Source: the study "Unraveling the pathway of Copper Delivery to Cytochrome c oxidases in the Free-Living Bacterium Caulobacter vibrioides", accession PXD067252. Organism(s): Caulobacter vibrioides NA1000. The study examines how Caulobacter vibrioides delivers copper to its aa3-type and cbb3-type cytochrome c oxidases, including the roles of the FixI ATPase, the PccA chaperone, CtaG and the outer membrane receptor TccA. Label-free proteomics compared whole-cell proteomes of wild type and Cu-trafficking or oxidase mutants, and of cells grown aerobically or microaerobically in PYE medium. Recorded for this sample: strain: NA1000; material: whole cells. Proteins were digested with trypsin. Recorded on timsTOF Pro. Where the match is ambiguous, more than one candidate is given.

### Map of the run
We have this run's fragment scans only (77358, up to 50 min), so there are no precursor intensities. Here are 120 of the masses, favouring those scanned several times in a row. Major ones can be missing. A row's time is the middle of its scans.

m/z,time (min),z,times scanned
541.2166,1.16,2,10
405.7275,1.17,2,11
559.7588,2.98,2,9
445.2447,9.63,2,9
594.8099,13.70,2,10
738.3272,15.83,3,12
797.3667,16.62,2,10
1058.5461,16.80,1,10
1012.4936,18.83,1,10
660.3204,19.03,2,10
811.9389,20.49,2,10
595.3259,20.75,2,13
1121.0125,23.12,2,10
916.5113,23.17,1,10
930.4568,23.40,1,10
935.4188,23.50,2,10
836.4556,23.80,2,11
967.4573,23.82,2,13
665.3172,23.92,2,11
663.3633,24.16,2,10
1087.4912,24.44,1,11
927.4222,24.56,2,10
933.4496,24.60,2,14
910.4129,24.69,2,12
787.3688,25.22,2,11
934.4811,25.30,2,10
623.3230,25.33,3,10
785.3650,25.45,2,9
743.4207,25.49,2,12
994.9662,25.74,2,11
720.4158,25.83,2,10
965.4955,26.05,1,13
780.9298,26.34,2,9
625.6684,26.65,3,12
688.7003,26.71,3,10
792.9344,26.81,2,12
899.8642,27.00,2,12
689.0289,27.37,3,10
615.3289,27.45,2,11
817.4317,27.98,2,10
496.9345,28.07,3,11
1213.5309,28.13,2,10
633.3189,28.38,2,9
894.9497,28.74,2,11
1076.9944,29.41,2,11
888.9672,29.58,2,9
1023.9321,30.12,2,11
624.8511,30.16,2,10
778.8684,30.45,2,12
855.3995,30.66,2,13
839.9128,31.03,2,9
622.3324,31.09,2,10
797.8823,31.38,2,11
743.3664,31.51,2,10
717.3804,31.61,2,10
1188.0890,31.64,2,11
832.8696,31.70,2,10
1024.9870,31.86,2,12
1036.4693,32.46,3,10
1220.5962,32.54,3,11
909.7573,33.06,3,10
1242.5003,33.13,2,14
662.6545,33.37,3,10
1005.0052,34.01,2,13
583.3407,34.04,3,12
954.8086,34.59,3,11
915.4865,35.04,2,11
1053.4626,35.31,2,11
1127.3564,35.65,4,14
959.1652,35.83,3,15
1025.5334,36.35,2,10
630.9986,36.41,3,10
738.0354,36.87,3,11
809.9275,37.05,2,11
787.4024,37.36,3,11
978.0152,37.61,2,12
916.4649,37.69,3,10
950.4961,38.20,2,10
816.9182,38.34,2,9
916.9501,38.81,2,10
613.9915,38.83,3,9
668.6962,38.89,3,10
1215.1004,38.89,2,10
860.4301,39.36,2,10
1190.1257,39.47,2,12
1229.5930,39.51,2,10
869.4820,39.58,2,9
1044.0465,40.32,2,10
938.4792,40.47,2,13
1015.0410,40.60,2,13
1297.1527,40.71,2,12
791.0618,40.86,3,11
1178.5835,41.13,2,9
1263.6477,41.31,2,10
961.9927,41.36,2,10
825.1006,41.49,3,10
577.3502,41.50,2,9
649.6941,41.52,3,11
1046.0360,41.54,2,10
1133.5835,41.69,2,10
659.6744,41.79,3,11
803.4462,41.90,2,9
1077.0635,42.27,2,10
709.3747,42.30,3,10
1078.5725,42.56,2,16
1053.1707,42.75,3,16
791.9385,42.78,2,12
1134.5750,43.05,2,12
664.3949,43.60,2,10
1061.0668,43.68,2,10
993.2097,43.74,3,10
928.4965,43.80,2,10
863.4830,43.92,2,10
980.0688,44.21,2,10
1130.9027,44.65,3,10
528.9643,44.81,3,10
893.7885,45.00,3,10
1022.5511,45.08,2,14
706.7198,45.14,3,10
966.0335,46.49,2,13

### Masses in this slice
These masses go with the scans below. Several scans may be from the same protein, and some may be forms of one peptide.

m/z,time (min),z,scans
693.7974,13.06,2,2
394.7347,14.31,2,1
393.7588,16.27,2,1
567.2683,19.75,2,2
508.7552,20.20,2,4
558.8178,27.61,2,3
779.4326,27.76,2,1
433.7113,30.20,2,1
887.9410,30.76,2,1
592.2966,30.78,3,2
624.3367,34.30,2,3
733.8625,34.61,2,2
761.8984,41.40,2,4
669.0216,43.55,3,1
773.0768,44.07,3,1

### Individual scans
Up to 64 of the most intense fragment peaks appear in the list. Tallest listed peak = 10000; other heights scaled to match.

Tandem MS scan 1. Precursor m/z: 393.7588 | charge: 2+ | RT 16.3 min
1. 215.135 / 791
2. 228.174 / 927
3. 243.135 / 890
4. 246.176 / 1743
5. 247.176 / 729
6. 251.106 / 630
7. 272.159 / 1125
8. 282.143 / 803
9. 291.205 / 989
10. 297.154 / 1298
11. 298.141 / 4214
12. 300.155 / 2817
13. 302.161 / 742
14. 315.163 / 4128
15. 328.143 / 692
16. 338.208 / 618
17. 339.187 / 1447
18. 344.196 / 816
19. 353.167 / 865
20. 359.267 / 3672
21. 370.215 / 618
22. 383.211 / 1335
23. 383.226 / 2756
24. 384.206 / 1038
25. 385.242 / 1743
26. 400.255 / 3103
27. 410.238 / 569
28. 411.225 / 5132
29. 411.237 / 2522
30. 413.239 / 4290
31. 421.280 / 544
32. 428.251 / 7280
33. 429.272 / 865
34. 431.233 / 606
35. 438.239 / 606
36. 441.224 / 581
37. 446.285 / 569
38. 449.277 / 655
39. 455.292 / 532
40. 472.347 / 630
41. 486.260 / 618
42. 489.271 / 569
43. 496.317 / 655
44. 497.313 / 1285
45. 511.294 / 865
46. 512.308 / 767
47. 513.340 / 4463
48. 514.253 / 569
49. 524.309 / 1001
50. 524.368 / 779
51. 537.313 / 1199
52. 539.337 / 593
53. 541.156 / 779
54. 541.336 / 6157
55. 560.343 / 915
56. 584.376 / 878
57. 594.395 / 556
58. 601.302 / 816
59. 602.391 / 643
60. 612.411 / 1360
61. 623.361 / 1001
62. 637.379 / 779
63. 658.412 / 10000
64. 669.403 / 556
What each peak is: 658.41 is y6; 428.25 is b4; 541.34 is b5; 411.23 is b4-NH3; 513.34 is a5; 413.24 is internal-GEII; 298.14 is b3-NH3; 315.16 is b3; 359.27 is y3; 400.26 is a4; 300.16 is internal-GEI; 246.18 is y2; 385.24 is prec-NH3^2+; 297.15 is b3-H2O; 524.31 is b5-NH3; 243.14 is internal-EI; 584.38 is y5-NH3; 282.14 is internal-GEI-H2O; 472.35 is y4; 410.24 is b4-H2O
Top candidate: KGEIIVK (confidence 0.70)
Source protein: Alpha2 macroglobulin domain-containing extracellular protein (CCNA_03686, A0A0H3CDR9), if the peptide is right

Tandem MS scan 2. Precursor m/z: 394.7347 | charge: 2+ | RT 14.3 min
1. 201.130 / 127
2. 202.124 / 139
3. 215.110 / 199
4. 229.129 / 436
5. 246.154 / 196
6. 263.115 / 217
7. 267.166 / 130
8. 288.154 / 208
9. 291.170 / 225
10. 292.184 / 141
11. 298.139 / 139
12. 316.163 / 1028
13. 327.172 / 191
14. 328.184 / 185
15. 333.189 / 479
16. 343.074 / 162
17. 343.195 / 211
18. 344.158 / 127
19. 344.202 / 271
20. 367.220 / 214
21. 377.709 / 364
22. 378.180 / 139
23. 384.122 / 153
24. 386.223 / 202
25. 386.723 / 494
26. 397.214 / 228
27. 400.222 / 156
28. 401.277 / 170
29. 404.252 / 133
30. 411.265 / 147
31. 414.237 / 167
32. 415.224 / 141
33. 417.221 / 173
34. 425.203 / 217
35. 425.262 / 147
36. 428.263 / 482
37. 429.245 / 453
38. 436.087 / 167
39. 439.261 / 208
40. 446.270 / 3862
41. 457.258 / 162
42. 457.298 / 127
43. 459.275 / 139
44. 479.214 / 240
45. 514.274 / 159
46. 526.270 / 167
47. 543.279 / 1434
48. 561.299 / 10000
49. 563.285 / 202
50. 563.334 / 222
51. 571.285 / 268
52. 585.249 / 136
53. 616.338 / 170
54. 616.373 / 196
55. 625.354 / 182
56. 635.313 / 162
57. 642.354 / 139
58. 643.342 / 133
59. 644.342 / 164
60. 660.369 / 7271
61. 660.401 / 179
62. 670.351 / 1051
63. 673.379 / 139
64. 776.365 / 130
What each peak is: 561.30 is y5; 660.37 is y6; 446.27 is y4; 543.28 is y5-H2O; 316.16 is y3-NH3; 428.26 is y4-H2O; 333.19 is y3; 429.25 is y4-NH3; 229.13 is y2-NH3; 343.20 is b3; 439.26 is b4-NH3; 386.22 is prec-NH3^2+; 246.15 is y2; 328.18 is internal-VDI; 642.35 is y6-H2O; 643.34 is y6-NH3
Top candidate: KVDISAR (confidence 0.99)
Source protein: Alpha2 macroglobulin domain-containing extracellular protein (CCNA_03686, A0A0H3CDR9)

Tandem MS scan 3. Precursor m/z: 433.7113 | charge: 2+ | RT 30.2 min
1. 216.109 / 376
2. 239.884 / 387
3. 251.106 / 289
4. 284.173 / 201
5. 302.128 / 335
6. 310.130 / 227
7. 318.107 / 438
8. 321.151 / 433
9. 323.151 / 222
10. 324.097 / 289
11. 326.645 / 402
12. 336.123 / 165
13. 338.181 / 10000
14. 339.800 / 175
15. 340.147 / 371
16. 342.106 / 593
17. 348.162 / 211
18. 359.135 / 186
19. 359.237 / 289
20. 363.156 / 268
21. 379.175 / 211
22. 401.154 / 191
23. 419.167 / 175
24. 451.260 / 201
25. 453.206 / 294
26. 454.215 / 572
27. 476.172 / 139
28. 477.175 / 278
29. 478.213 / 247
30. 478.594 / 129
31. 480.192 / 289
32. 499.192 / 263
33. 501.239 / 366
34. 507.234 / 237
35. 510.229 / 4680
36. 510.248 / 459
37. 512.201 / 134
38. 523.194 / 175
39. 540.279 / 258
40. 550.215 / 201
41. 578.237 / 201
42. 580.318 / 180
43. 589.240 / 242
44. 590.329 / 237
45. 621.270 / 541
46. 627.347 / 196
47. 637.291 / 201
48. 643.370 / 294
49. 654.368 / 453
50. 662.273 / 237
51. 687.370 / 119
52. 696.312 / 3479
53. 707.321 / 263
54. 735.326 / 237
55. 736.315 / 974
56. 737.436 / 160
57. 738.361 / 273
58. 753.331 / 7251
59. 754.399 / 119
What each peak is: 338.18 is y2; 753.33 is y6; 510.23 is y4; 696.31 is y5; 321.15 is y2-NH3; 340.15 is y5-NH3^2+; 453.21 is y3; 735.33 is y6-H2O; 359.14 is internal-WGD
Top candidate: LGWGDYR (confidence 0.99)
Source protein: Alpha2 macroglobulin domain-containing extracellular protein (CCNA_03686, A0A0H3CDR9)

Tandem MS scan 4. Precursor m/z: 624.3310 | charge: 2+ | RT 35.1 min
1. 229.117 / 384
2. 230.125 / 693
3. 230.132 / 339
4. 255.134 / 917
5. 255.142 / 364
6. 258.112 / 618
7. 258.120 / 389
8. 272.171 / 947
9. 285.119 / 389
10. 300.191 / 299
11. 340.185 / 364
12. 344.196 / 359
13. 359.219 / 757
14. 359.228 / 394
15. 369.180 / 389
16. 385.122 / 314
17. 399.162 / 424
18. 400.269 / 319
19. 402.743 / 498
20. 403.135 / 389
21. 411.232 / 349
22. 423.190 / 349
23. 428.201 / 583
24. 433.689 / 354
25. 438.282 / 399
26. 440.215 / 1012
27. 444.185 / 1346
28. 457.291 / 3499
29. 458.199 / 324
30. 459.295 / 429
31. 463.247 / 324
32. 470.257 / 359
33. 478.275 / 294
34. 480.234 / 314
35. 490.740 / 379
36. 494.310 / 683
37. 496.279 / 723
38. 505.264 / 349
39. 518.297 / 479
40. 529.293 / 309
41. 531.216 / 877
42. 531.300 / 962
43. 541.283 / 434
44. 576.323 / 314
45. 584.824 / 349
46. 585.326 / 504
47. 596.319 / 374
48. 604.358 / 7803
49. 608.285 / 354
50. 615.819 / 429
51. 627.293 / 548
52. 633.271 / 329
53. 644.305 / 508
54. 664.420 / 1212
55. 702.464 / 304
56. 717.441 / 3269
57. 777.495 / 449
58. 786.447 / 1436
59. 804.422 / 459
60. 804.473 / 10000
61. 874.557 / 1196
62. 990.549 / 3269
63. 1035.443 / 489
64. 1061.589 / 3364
What each peak is: 804.47 is y7; 604.36 is y5; 457.29 is y4; 1061.59 is y9; 717.44 is y6; 990.55 is y8; 786.45 is y7-H2O; 444.19 is b4; 531.30 is y9^2+; 272.17 is y2; 531.22 is b5; 258.11 is b3; 644.31 is b6; 402.74 is y7^2+; 615.82 is prec-NH3^2+; 359.23 is y6^2+; 255.14 is y2-NH3; 400.27 is y3; 480.23 is b9-NH3^2+
Top candidate: GEAWSLFGKPR (confidence 0.99)
Source protein: Alpha2 macroglobulin domain-containing extracellular protein (CCNA_03686, A0A0H3CDR9)

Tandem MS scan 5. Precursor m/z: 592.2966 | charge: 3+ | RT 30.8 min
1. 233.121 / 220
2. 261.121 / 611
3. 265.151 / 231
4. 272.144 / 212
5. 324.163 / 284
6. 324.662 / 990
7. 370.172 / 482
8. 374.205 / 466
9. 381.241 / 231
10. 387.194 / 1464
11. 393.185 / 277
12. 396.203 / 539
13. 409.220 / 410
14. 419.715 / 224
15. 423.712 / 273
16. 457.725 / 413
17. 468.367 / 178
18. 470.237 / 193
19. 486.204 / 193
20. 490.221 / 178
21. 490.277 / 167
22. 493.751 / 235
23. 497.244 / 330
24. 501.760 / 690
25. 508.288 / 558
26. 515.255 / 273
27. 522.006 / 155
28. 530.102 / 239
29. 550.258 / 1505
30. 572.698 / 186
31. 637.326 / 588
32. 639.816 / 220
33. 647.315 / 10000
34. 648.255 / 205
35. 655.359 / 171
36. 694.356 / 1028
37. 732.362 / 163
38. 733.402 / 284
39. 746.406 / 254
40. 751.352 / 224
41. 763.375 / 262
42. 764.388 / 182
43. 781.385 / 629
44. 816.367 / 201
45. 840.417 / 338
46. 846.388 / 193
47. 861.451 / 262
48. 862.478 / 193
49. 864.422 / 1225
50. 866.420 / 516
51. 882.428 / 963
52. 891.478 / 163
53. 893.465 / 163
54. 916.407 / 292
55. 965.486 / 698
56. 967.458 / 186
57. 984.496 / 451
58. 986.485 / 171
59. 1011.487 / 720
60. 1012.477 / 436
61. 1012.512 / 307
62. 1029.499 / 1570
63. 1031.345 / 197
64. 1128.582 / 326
What each peak is: 647.32 is y5; 1029.50 is b10; 550.26 is y4; 387.19 is y3; 864.42 is b9-H2O; 694.36 is b7; 882.43 is b9; 1011.49 is b10-H2O; 781.39 is b8; 637.33 is b6; 508.29 is b5; 370.17 is y3-NH3; 409.22 is b4; 1128.58 is b11; 324.16 is y5^2+; 515.26 is b10^2+; 763.38 is b8-H2O; 490.28 is b5-H2O; 893.47 is y7
Top candidate: ITGHVEGSTFVPYPDR (confidence 0.99)
Source protein: peptidoglycan lytic exotransglycosylase (CCNA_03856, A0A0H3CDC9)

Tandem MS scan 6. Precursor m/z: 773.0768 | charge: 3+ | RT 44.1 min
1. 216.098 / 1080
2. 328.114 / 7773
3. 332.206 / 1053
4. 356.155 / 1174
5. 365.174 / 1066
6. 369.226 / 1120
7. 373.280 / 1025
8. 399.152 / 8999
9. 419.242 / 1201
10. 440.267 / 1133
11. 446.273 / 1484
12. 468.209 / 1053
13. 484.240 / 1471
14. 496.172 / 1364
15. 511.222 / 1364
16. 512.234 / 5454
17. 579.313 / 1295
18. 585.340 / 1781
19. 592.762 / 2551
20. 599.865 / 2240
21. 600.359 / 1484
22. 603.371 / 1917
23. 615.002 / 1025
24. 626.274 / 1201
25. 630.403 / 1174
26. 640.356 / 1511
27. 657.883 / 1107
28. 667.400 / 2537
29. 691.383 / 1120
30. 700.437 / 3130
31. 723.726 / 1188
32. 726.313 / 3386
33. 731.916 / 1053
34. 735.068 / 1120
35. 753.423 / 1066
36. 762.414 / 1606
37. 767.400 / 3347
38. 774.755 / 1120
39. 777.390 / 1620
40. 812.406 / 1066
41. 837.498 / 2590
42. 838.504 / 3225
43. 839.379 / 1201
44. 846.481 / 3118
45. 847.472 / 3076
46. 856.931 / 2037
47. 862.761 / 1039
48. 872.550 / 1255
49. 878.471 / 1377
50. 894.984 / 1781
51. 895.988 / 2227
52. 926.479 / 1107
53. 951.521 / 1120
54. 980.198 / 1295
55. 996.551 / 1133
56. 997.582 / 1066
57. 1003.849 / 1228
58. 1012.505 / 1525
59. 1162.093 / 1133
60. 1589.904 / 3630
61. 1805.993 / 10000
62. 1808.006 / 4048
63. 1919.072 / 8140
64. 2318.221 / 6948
What each peak is: 1805.99 is y17; 399.15 is b4; 1919.07 is y18; 328.11 is b3; 512.23 is b5; 767.40 is prec-NH3^3+; 700.44 is y7; 846.48 is y16^2+; 837.50 is y8; 667.40 is y13^2+; 603.37 is y12^2+; 894.98 is y17-NH3^2+; 484.24 is a5; 626.27 is b6; 951.52 is y18-NH3^2+; 216.10 is internal-NT; 731.92 is y14^2+; 373.28 is y3
Top candidate: DPDALNTQEQAALLHAANALIK (confidence 0.90)
Source protein: Alpha2 macroglobulin domain-containing extracellular protein (CCNA_03686, A0A0H3CDR9)

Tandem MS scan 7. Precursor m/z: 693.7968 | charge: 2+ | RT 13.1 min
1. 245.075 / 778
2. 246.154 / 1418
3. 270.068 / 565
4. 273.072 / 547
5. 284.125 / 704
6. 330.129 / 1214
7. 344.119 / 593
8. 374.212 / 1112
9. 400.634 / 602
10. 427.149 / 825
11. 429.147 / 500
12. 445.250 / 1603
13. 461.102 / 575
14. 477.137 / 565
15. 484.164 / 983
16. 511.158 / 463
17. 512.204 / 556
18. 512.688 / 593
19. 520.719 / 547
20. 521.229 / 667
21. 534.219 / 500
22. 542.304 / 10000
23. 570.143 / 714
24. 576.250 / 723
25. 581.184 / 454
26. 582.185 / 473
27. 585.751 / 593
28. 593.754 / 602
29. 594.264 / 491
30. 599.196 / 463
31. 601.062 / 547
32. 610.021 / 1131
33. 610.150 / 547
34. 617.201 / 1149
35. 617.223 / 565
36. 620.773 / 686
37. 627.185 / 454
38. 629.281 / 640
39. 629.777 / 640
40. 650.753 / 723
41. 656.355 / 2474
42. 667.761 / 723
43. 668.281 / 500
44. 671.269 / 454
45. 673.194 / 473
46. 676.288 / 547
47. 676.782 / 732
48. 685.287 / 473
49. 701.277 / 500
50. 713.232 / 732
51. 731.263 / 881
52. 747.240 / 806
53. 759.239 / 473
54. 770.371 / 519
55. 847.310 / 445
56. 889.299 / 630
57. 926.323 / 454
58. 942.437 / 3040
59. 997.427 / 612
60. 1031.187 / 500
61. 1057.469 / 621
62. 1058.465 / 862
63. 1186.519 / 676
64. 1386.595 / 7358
What each peak is: 542.30 is y5; 942.44 is y9; 656.36 is y6; 445.25 is y4; 246.15 is y2; 330.13 is b3; 617.20 is b6; 374.21 is y3; 484.16 is b5-H2O; 427.15 is b4-H2O; 245.08 is internal-ED; 713.23 is b7-H2O; 620.77 is y12-NH3^2+; 1186.52 is y11; 629.28 is y12^2+; 629.78 is y12^2+ isotope; 1057.47 is y10; 593.75 is y11^2+; 344.12 is internal-DNN; 520.72 is y10-NH3^2+; 685.29 is prec-NH3^2+; 599.20 is b6-H2O
Top candidate: EAEDGDNNPAQAR (confidence 0.99)
Source protein: Alpha2 macroglobulin domain-containing extracellular protein (CCNA_03686, A0A0H3CDR9)

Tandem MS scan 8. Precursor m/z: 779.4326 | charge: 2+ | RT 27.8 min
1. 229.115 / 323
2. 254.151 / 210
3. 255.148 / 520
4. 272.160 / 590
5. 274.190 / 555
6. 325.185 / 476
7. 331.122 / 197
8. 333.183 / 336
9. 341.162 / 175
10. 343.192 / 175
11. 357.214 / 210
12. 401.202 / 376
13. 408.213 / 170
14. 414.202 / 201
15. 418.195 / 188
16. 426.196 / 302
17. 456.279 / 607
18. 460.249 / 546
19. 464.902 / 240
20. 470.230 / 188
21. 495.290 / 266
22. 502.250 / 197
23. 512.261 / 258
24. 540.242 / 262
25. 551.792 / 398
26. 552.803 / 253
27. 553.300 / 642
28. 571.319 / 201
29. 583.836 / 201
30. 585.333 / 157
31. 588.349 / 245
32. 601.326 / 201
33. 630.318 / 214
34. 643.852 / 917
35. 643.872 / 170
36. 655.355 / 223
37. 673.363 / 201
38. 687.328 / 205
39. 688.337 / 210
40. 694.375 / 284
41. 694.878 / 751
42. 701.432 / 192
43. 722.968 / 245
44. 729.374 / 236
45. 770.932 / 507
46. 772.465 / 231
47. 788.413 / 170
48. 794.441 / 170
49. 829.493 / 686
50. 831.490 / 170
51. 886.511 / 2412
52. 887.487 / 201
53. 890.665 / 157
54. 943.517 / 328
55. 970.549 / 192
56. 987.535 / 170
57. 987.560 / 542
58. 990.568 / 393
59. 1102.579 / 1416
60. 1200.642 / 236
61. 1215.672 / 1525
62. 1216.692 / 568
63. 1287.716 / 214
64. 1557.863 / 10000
What each peak is: 1557.86 is prec; 886.51 is y9; 1215.67 is y12; 1102.58 is y11; 643.85 is y13^2+; 829.49 is y8; 553.30 is b6-H2O; 456.28 is b5; 272.16 is b3; 274.19 is y2; 460.25 is y4; 987.56 is y10; 770.93 is prec-NH3^2+; 325.19 is b4-H2O; 551.79 is y11^2+; 401.20 is internal-TALD; 694.38 is y14^2+; 588.35 is y5; 729.37 is b8; 772.47 is y7; 254.15 is b3-H2O; 571.32 is b6; 331.12 is internal-DTGG; 701.43 is y6; 970.55 is y10-NH3; 343.19 is b4
Top candidate: AVTALDTGGAIKGEVR (confidence 0.99)
Source protein: peptidoglycan lytic exotransglycosylase (CCNA_03856, A0A0H3CDC9)

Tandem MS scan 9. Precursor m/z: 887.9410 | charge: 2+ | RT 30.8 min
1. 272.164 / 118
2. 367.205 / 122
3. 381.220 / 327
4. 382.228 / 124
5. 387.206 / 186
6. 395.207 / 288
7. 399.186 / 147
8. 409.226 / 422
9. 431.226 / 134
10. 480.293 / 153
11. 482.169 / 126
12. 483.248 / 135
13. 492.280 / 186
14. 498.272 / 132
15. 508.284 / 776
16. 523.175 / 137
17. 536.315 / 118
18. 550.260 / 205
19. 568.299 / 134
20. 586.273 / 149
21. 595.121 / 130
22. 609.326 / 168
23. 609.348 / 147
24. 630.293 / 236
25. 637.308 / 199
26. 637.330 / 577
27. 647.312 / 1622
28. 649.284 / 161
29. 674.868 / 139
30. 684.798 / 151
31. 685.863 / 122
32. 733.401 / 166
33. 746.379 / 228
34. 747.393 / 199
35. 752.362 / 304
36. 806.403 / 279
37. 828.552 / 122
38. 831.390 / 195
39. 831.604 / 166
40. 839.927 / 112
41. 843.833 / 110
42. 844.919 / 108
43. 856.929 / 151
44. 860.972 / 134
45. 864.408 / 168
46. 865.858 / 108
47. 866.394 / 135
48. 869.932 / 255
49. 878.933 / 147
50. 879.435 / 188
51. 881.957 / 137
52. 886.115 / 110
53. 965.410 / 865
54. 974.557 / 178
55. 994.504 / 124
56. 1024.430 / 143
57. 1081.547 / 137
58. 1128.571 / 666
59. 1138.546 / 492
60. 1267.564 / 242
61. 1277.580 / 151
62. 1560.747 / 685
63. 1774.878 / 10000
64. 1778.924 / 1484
Same neutral mass as scan 5, in a different charge state and at about the same time. The peaks in common include scan 5's b4, b5, b6, b11, y4 and y5.
What each peak is: 1774.88 is prec; 647.31 is y5; 508.28 is b5; 1560.75 is y14; 1128.57 is b11; 637.33 is b6; 1138.55 is y10; 409.23 is b4; 752.36 is y13^2+; 630.29 is y5-NH3; 746.38 is y6; 550.26 is y4; 831.39 is y15^2+; 879.44 is prec-NH3^2+; 387.21 is y3; 864.41 is b9-H2O; 480.29 is a5; 878.93 is prec-H2O^2+; 1081.55 is y9; 994.50 is y8; 272.16 is b3
Top candidate: ITGHVEGSTFVPYPDR (confidence 0.99)
Source protein: peptidoglycan lytic exotransglycosylase (CCNA_03856, A0A0H3CDC9)

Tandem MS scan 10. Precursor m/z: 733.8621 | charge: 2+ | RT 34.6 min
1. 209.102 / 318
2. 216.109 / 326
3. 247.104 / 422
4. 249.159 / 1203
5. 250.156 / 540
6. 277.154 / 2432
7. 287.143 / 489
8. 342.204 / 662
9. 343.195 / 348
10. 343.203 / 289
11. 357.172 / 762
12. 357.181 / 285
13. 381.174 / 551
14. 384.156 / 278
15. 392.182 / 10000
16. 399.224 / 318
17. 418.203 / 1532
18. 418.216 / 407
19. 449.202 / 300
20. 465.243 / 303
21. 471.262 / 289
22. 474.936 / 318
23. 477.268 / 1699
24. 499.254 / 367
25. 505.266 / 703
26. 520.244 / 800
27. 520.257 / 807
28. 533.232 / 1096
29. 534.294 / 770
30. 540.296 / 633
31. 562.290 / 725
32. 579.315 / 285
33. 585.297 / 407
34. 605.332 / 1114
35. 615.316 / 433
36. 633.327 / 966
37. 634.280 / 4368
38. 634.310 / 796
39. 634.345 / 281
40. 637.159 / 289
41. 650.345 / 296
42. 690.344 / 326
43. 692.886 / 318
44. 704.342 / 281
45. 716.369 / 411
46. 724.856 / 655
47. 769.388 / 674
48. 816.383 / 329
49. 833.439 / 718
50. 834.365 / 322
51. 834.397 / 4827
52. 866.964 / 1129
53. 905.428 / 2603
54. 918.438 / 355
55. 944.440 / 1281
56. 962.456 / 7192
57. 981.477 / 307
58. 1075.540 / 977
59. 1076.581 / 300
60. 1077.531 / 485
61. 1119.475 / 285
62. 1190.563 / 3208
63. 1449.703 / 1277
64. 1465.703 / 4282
What each peak is: 392.18 is b3; 962.46 is y10; 834.40 is y8; 634.28 is y6; 1190.56 is y12; 905.43 is y9; 277.15 is b2; 477.27 is a4; 418.20 is y4; 944.44 is y10-H2O; 249.16 is a2; 605.33 is a6; 533.23 is y5; 1075.54 is y11; 633.33 is b6; 534.29 is a5; 562.29 is b5; 833.44 is b8; 505.27 is b4; 342.20 is internal-LDL; 724.86 is prec-H2O^2+; 615.32 is b6-H2O; 716.37 is b7-H2O; 816.38 is y8-H2O; 399.22 is internal-LDLG
Top candidate: YLDLGATVTDGEGR (confidence 0.99)
Source protein: Alpha2 macroglobulin domain-containing extracellular protein (CCNA_03686, A0A0H3CDR9)

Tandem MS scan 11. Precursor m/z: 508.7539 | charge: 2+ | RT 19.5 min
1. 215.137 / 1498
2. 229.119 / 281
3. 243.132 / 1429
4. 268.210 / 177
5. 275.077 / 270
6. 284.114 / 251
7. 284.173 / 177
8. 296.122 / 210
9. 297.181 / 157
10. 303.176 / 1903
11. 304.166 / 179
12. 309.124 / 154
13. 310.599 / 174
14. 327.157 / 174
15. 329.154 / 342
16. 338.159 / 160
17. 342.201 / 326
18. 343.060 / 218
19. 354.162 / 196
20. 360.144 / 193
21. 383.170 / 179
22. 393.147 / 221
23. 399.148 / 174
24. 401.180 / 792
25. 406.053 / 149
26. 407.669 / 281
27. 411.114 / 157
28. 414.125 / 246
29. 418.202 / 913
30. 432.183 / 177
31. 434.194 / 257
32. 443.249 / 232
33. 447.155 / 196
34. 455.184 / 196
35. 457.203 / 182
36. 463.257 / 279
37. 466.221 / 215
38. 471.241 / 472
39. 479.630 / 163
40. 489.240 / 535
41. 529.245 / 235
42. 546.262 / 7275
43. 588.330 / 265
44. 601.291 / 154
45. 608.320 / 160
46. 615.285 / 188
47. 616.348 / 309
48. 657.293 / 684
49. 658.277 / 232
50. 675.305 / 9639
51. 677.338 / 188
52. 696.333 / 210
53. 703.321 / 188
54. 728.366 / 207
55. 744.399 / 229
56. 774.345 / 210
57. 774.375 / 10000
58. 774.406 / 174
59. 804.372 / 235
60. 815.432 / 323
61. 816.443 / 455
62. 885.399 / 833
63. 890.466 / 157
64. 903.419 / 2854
What each peak is: 774.38 is y8; 675.31 is y7; 546.26 is y6; 903.42 is y9; 303.18 is y3; 215.14 is a2; 243.13 is b2; 418.20 is y4; 885.40 is y9-H2O; 401.18 is y4-NH3; 657.29 is y7-H2O; 489.24 is y5; 471.24 is b4; 329.15 is y7-H2O^2+; 342.20 is b3; 229.12 is internal-EV; 443.25 is a4; 658.28 is y7-NH3; 338.16 is y7^2+
Top candidate: LEVEGADGAR (confidence 0.99)
Source protein: Alpha2 macroglobulin domain-containing extracellular protein (CCNA_03686, A0A0H3CDR9)

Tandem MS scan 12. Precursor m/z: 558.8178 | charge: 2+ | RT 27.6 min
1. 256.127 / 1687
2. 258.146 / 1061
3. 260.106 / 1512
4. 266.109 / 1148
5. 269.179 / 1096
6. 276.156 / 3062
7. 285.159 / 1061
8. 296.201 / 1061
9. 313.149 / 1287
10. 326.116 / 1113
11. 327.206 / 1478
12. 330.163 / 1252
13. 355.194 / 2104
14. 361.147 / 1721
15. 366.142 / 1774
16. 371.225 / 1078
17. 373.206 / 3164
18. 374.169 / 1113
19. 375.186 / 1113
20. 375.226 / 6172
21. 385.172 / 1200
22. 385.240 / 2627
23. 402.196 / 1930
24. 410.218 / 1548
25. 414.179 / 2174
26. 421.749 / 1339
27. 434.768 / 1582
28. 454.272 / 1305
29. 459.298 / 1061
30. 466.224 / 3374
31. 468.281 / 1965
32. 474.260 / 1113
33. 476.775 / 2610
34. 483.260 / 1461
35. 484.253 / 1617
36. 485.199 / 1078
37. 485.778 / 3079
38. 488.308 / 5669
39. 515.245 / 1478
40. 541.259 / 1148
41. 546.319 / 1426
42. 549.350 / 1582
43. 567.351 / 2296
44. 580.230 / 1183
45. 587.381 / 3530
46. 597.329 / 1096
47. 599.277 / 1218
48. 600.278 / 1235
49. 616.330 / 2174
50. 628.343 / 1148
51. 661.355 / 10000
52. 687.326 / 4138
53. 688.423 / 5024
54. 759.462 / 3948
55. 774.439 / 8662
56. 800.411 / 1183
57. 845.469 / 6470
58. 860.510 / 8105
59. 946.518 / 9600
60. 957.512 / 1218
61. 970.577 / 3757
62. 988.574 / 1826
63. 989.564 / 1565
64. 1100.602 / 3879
Against scan 8, the neutral mass is about 441.23 Da lighter. Shifted by that mass: that scan's y10 to 546.32 (y6 here), y11 to 661.36 (y7 here), y12 to 774.44 (y8 here).
What each peak is: 661.36 is y7; 946.52 is y10; 774.44 is y8; 845.47 is y9; 546.32 is y6; 330.16 is internal-LDT; 371.23 is y4-NH3
Top candidate: AVTALDTGGAIK (confidence 0.90)
Source protein: peptidoglycan lytic exotransglycosylase (CCNA_03856, A0A0H3CDC9)

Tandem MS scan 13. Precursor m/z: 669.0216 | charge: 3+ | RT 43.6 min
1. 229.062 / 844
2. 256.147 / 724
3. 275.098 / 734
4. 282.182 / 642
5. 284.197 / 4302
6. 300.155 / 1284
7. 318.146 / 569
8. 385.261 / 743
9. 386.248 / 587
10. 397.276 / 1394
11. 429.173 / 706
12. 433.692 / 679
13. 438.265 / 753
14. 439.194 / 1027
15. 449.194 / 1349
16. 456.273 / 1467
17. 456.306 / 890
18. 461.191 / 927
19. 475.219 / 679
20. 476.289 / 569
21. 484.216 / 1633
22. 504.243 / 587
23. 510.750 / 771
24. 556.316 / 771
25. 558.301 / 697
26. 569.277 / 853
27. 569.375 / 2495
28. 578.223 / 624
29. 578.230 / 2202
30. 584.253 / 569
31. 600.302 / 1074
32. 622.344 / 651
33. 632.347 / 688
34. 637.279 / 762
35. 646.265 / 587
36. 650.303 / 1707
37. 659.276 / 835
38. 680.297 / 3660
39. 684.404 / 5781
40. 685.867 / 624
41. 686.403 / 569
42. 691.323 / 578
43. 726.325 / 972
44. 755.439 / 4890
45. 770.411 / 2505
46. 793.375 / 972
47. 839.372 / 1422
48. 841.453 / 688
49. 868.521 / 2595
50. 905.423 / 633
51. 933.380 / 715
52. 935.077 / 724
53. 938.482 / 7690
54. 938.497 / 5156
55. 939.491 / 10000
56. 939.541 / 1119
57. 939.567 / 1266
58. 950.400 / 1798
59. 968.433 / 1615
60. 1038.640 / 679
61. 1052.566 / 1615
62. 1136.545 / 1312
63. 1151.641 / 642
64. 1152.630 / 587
What each peak is: 684.40 is y6; 755.44 is y7; 284.20 is internal-VAL; 868.52 is y8; 569.38 is y5; 950.40 is b9-NH3; 839.37 is b7; 300.16 is internal-LAD; 939.57 is y9; 439.19 is b3; 385.26 is y3; 275.10 is b2-NH3; 632.35 is y13-NH3^2+; 1038.64 is y10; 282.18 is internal-ALP
Top candidate: YQFSQANAGVALADIALPR (confidence 0.99)
Source protein: Alpha2 macroglobulin domain-containing extracellular protein (CCNA_03686, A0A0H3CDR9)

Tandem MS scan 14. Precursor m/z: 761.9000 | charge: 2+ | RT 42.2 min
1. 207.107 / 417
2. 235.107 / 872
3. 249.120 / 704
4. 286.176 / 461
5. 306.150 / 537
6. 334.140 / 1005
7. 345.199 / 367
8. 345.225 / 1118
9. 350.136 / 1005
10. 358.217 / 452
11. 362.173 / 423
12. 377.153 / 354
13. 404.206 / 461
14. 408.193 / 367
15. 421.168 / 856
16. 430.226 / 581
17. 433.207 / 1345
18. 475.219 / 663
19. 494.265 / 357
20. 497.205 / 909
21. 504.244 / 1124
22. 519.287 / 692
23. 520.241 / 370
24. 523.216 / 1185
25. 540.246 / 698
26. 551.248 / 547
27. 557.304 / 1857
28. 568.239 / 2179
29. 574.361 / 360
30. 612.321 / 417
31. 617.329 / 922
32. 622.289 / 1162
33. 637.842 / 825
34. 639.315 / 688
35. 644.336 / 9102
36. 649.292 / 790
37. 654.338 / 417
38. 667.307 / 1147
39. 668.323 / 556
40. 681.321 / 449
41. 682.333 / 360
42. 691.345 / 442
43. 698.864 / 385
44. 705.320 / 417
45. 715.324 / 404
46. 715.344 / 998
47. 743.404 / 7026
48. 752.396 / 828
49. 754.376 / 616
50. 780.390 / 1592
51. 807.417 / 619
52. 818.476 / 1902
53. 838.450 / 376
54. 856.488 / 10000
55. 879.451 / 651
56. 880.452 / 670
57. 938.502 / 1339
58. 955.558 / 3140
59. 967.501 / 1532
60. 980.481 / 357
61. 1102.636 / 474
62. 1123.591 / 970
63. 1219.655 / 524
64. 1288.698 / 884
What each peak is: 856.49 is y8; 644.34 is y6; 743.40 is y7; 955.56 is y9; 568.24 is b5; 557.30 is y5; 780.39 is b7; 433.21 is internal-ADFV; 667.31 is b6; 345.23 is y3; 334.14 is internal-ADF; 350.14 is internal-YAD; 497.21 is internal-YADF; 1288.70 is y12; 235.11 is b2; 421.17 is b4; 752.40 is a7; 649.29 is b6-H2O; 540.25 is a5; 639.32 is a6; 880.45 is b8 isotope; 879.45 is b8; 306.15 is b3; 1102.64 is y10; 362.17 is internal-DFV
Top candidate: AYADFVLVSPDLGR (confidence 0.50); AYADFVLVSPDIGR (confidence 0.50)
The I/L forms fit the peaks equally well.
Source protein: Alpha2 macroglobulin domain-containing extracellular protein (CCNA_03686, A0A0H3CDR9)

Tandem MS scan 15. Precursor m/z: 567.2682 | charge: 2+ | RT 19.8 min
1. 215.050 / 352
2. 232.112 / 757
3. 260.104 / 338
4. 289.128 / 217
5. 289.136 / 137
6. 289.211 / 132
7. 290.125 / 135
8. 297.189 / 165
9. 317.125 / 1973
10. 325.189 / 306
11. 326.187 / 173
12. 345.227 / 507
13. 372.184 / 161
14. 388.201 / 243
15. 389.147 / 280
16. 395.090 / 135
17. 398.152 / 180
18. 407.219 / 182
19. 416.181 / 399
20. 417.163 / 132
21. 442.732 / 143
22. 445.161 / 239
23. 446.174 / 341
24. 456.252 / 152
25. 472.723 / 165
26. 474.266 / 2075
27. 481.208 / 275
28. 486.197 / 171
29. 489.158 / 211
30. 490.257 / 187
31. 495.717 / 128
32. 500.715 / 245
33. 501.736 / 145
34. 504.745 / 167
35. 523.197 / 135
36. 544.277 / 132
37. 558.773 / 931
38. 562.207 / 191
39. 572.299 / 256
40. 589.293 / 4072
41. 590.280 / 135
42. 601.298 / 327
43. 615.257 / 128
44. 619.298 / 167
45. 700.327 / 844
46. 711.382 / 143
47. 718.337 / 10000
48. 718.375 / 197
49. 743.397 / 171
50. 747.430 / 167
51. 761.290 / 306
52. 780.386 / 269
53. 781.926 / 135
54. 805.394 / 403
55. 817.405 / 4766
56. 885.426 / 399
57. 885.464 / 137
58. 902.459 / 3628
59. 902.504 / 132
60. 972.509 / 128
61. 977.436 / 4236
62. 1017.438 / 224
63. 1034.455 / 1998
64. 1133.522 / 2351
What each peak is: 718.34 is y6; 817.41 is y7; 977.44 is y8; 589.29 is y5; 1133.52 is prec; 474.27 is y4; 1034.46 is y9; 317.13 is b3; 700.33 is y6-H2O; 232.11 is internal-C[+57.0215]V-CO; 345.23 is y3; 260.10 is internal-C[+57.0215]V; 389.15 is internal-C[+57.0215]VE; 1017.44 is y9-NH3; 456.25 is y4-H2O; 289.14 is a3
Top candidate: VGC[+57.0215]VEDEAVR (confidence 0.99)
Source protein: L-aminopeptidase/D-esterase dmpA (CCNA_02269, A0A0H3C8M9)

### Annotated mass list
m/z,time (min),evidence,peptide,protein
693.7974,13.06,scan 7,EAEDGDNNPAQAR,Alpha2 macroglobulin domain-containing extracellular protein (A0A0H3CDR9)
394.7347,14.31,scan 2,KVDISAR,Alpha2 macroglobulin domain-containing extracellular protein (A0A0H3CDR9)
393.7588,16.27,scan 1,KGEIIVK (uncertain),"Alpha2 macroglobulin domain-containing extracellular protein (A0A0H3CDR9), if the peptide is right"
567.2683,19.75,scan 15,VGC[+57.0215]VEDEAVR,L-aminopeptidase/D-esterase dmpA (A0A0H3C8M9)
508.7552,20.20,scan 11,LEVEGADGAR,Alpha2 macroglobulin domain-containing extracellular protein (A0A0H3CDR9)
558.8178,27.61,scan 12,AVTALDTGGAIK,peptidoglycan lytic exotransglycosylase (A0A0H3CDC9)
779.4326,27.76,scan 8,AVTALDTGGAIKGEVR,peptidoglycan lytic exotransglycosylase (A0A0H3CDC9)
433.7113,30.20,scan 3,LGWGDYR,Alpha2 macroglobulin domain-containing extracellular protein (A0A0H3CDR9)
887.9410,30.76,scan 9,ITGHVEGSTFVPYPDR,peptidoglycan lytic exotransglycosylase (A0A0H3CDC9)
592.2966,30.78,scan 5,ITGHVEGSTFVPYPDR,peptidoglycan lytic exotransglycosylase (A0A0H3CDC9)
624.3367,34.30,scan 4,GEAWSLFGKPR,Alpha2 macroglobulin domain-containing extracellular protein (A0A0H3CDR9)
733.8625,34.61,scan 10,YLDLGATVTDGEGR,Alpha2 macroglobulin domain-containing extracellular protein (A0A0H3CDR9)
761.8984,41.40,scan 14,AYADFVLVSPDLGR (I or L uncertain),Alpha2 macroglobulin domain-containing extracellular protein (A0A0H3CDR9)
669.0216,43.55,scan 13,YQFSQANAGVALADIALPR,Alpha2 macroglobulin domain-containing extracellular protein (A0A0H3CDR9)
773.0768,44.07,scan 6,DPDALNTQEQAALLHAANALIK,Alpha2 macroglobulin domain-containing extracellular protein (A0A0H3CDR9)

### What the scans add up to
- Scans 2, 3, 4, 6, 7, 10, 11, 13 and 14: 9 peptides of Alpha2 macroglobulin domain-containing extracellular protein (CCNA_03686, A0A0H3CDR9). These scans cover residues 81-91, 135-148, 319-331, 501-519, 573-579, 623-636, 768-784 and 1460-1481 of its 1686 residues. Scan 1 may belong here too.
- Scans 5, 8, 9 and 12: 3 peptides of peptidoglycan lytic exotransglycosylase (CCNA_03856, A0A0H3CDC9). These scans cover residues 179-194 and 349-364 of its 395 residues.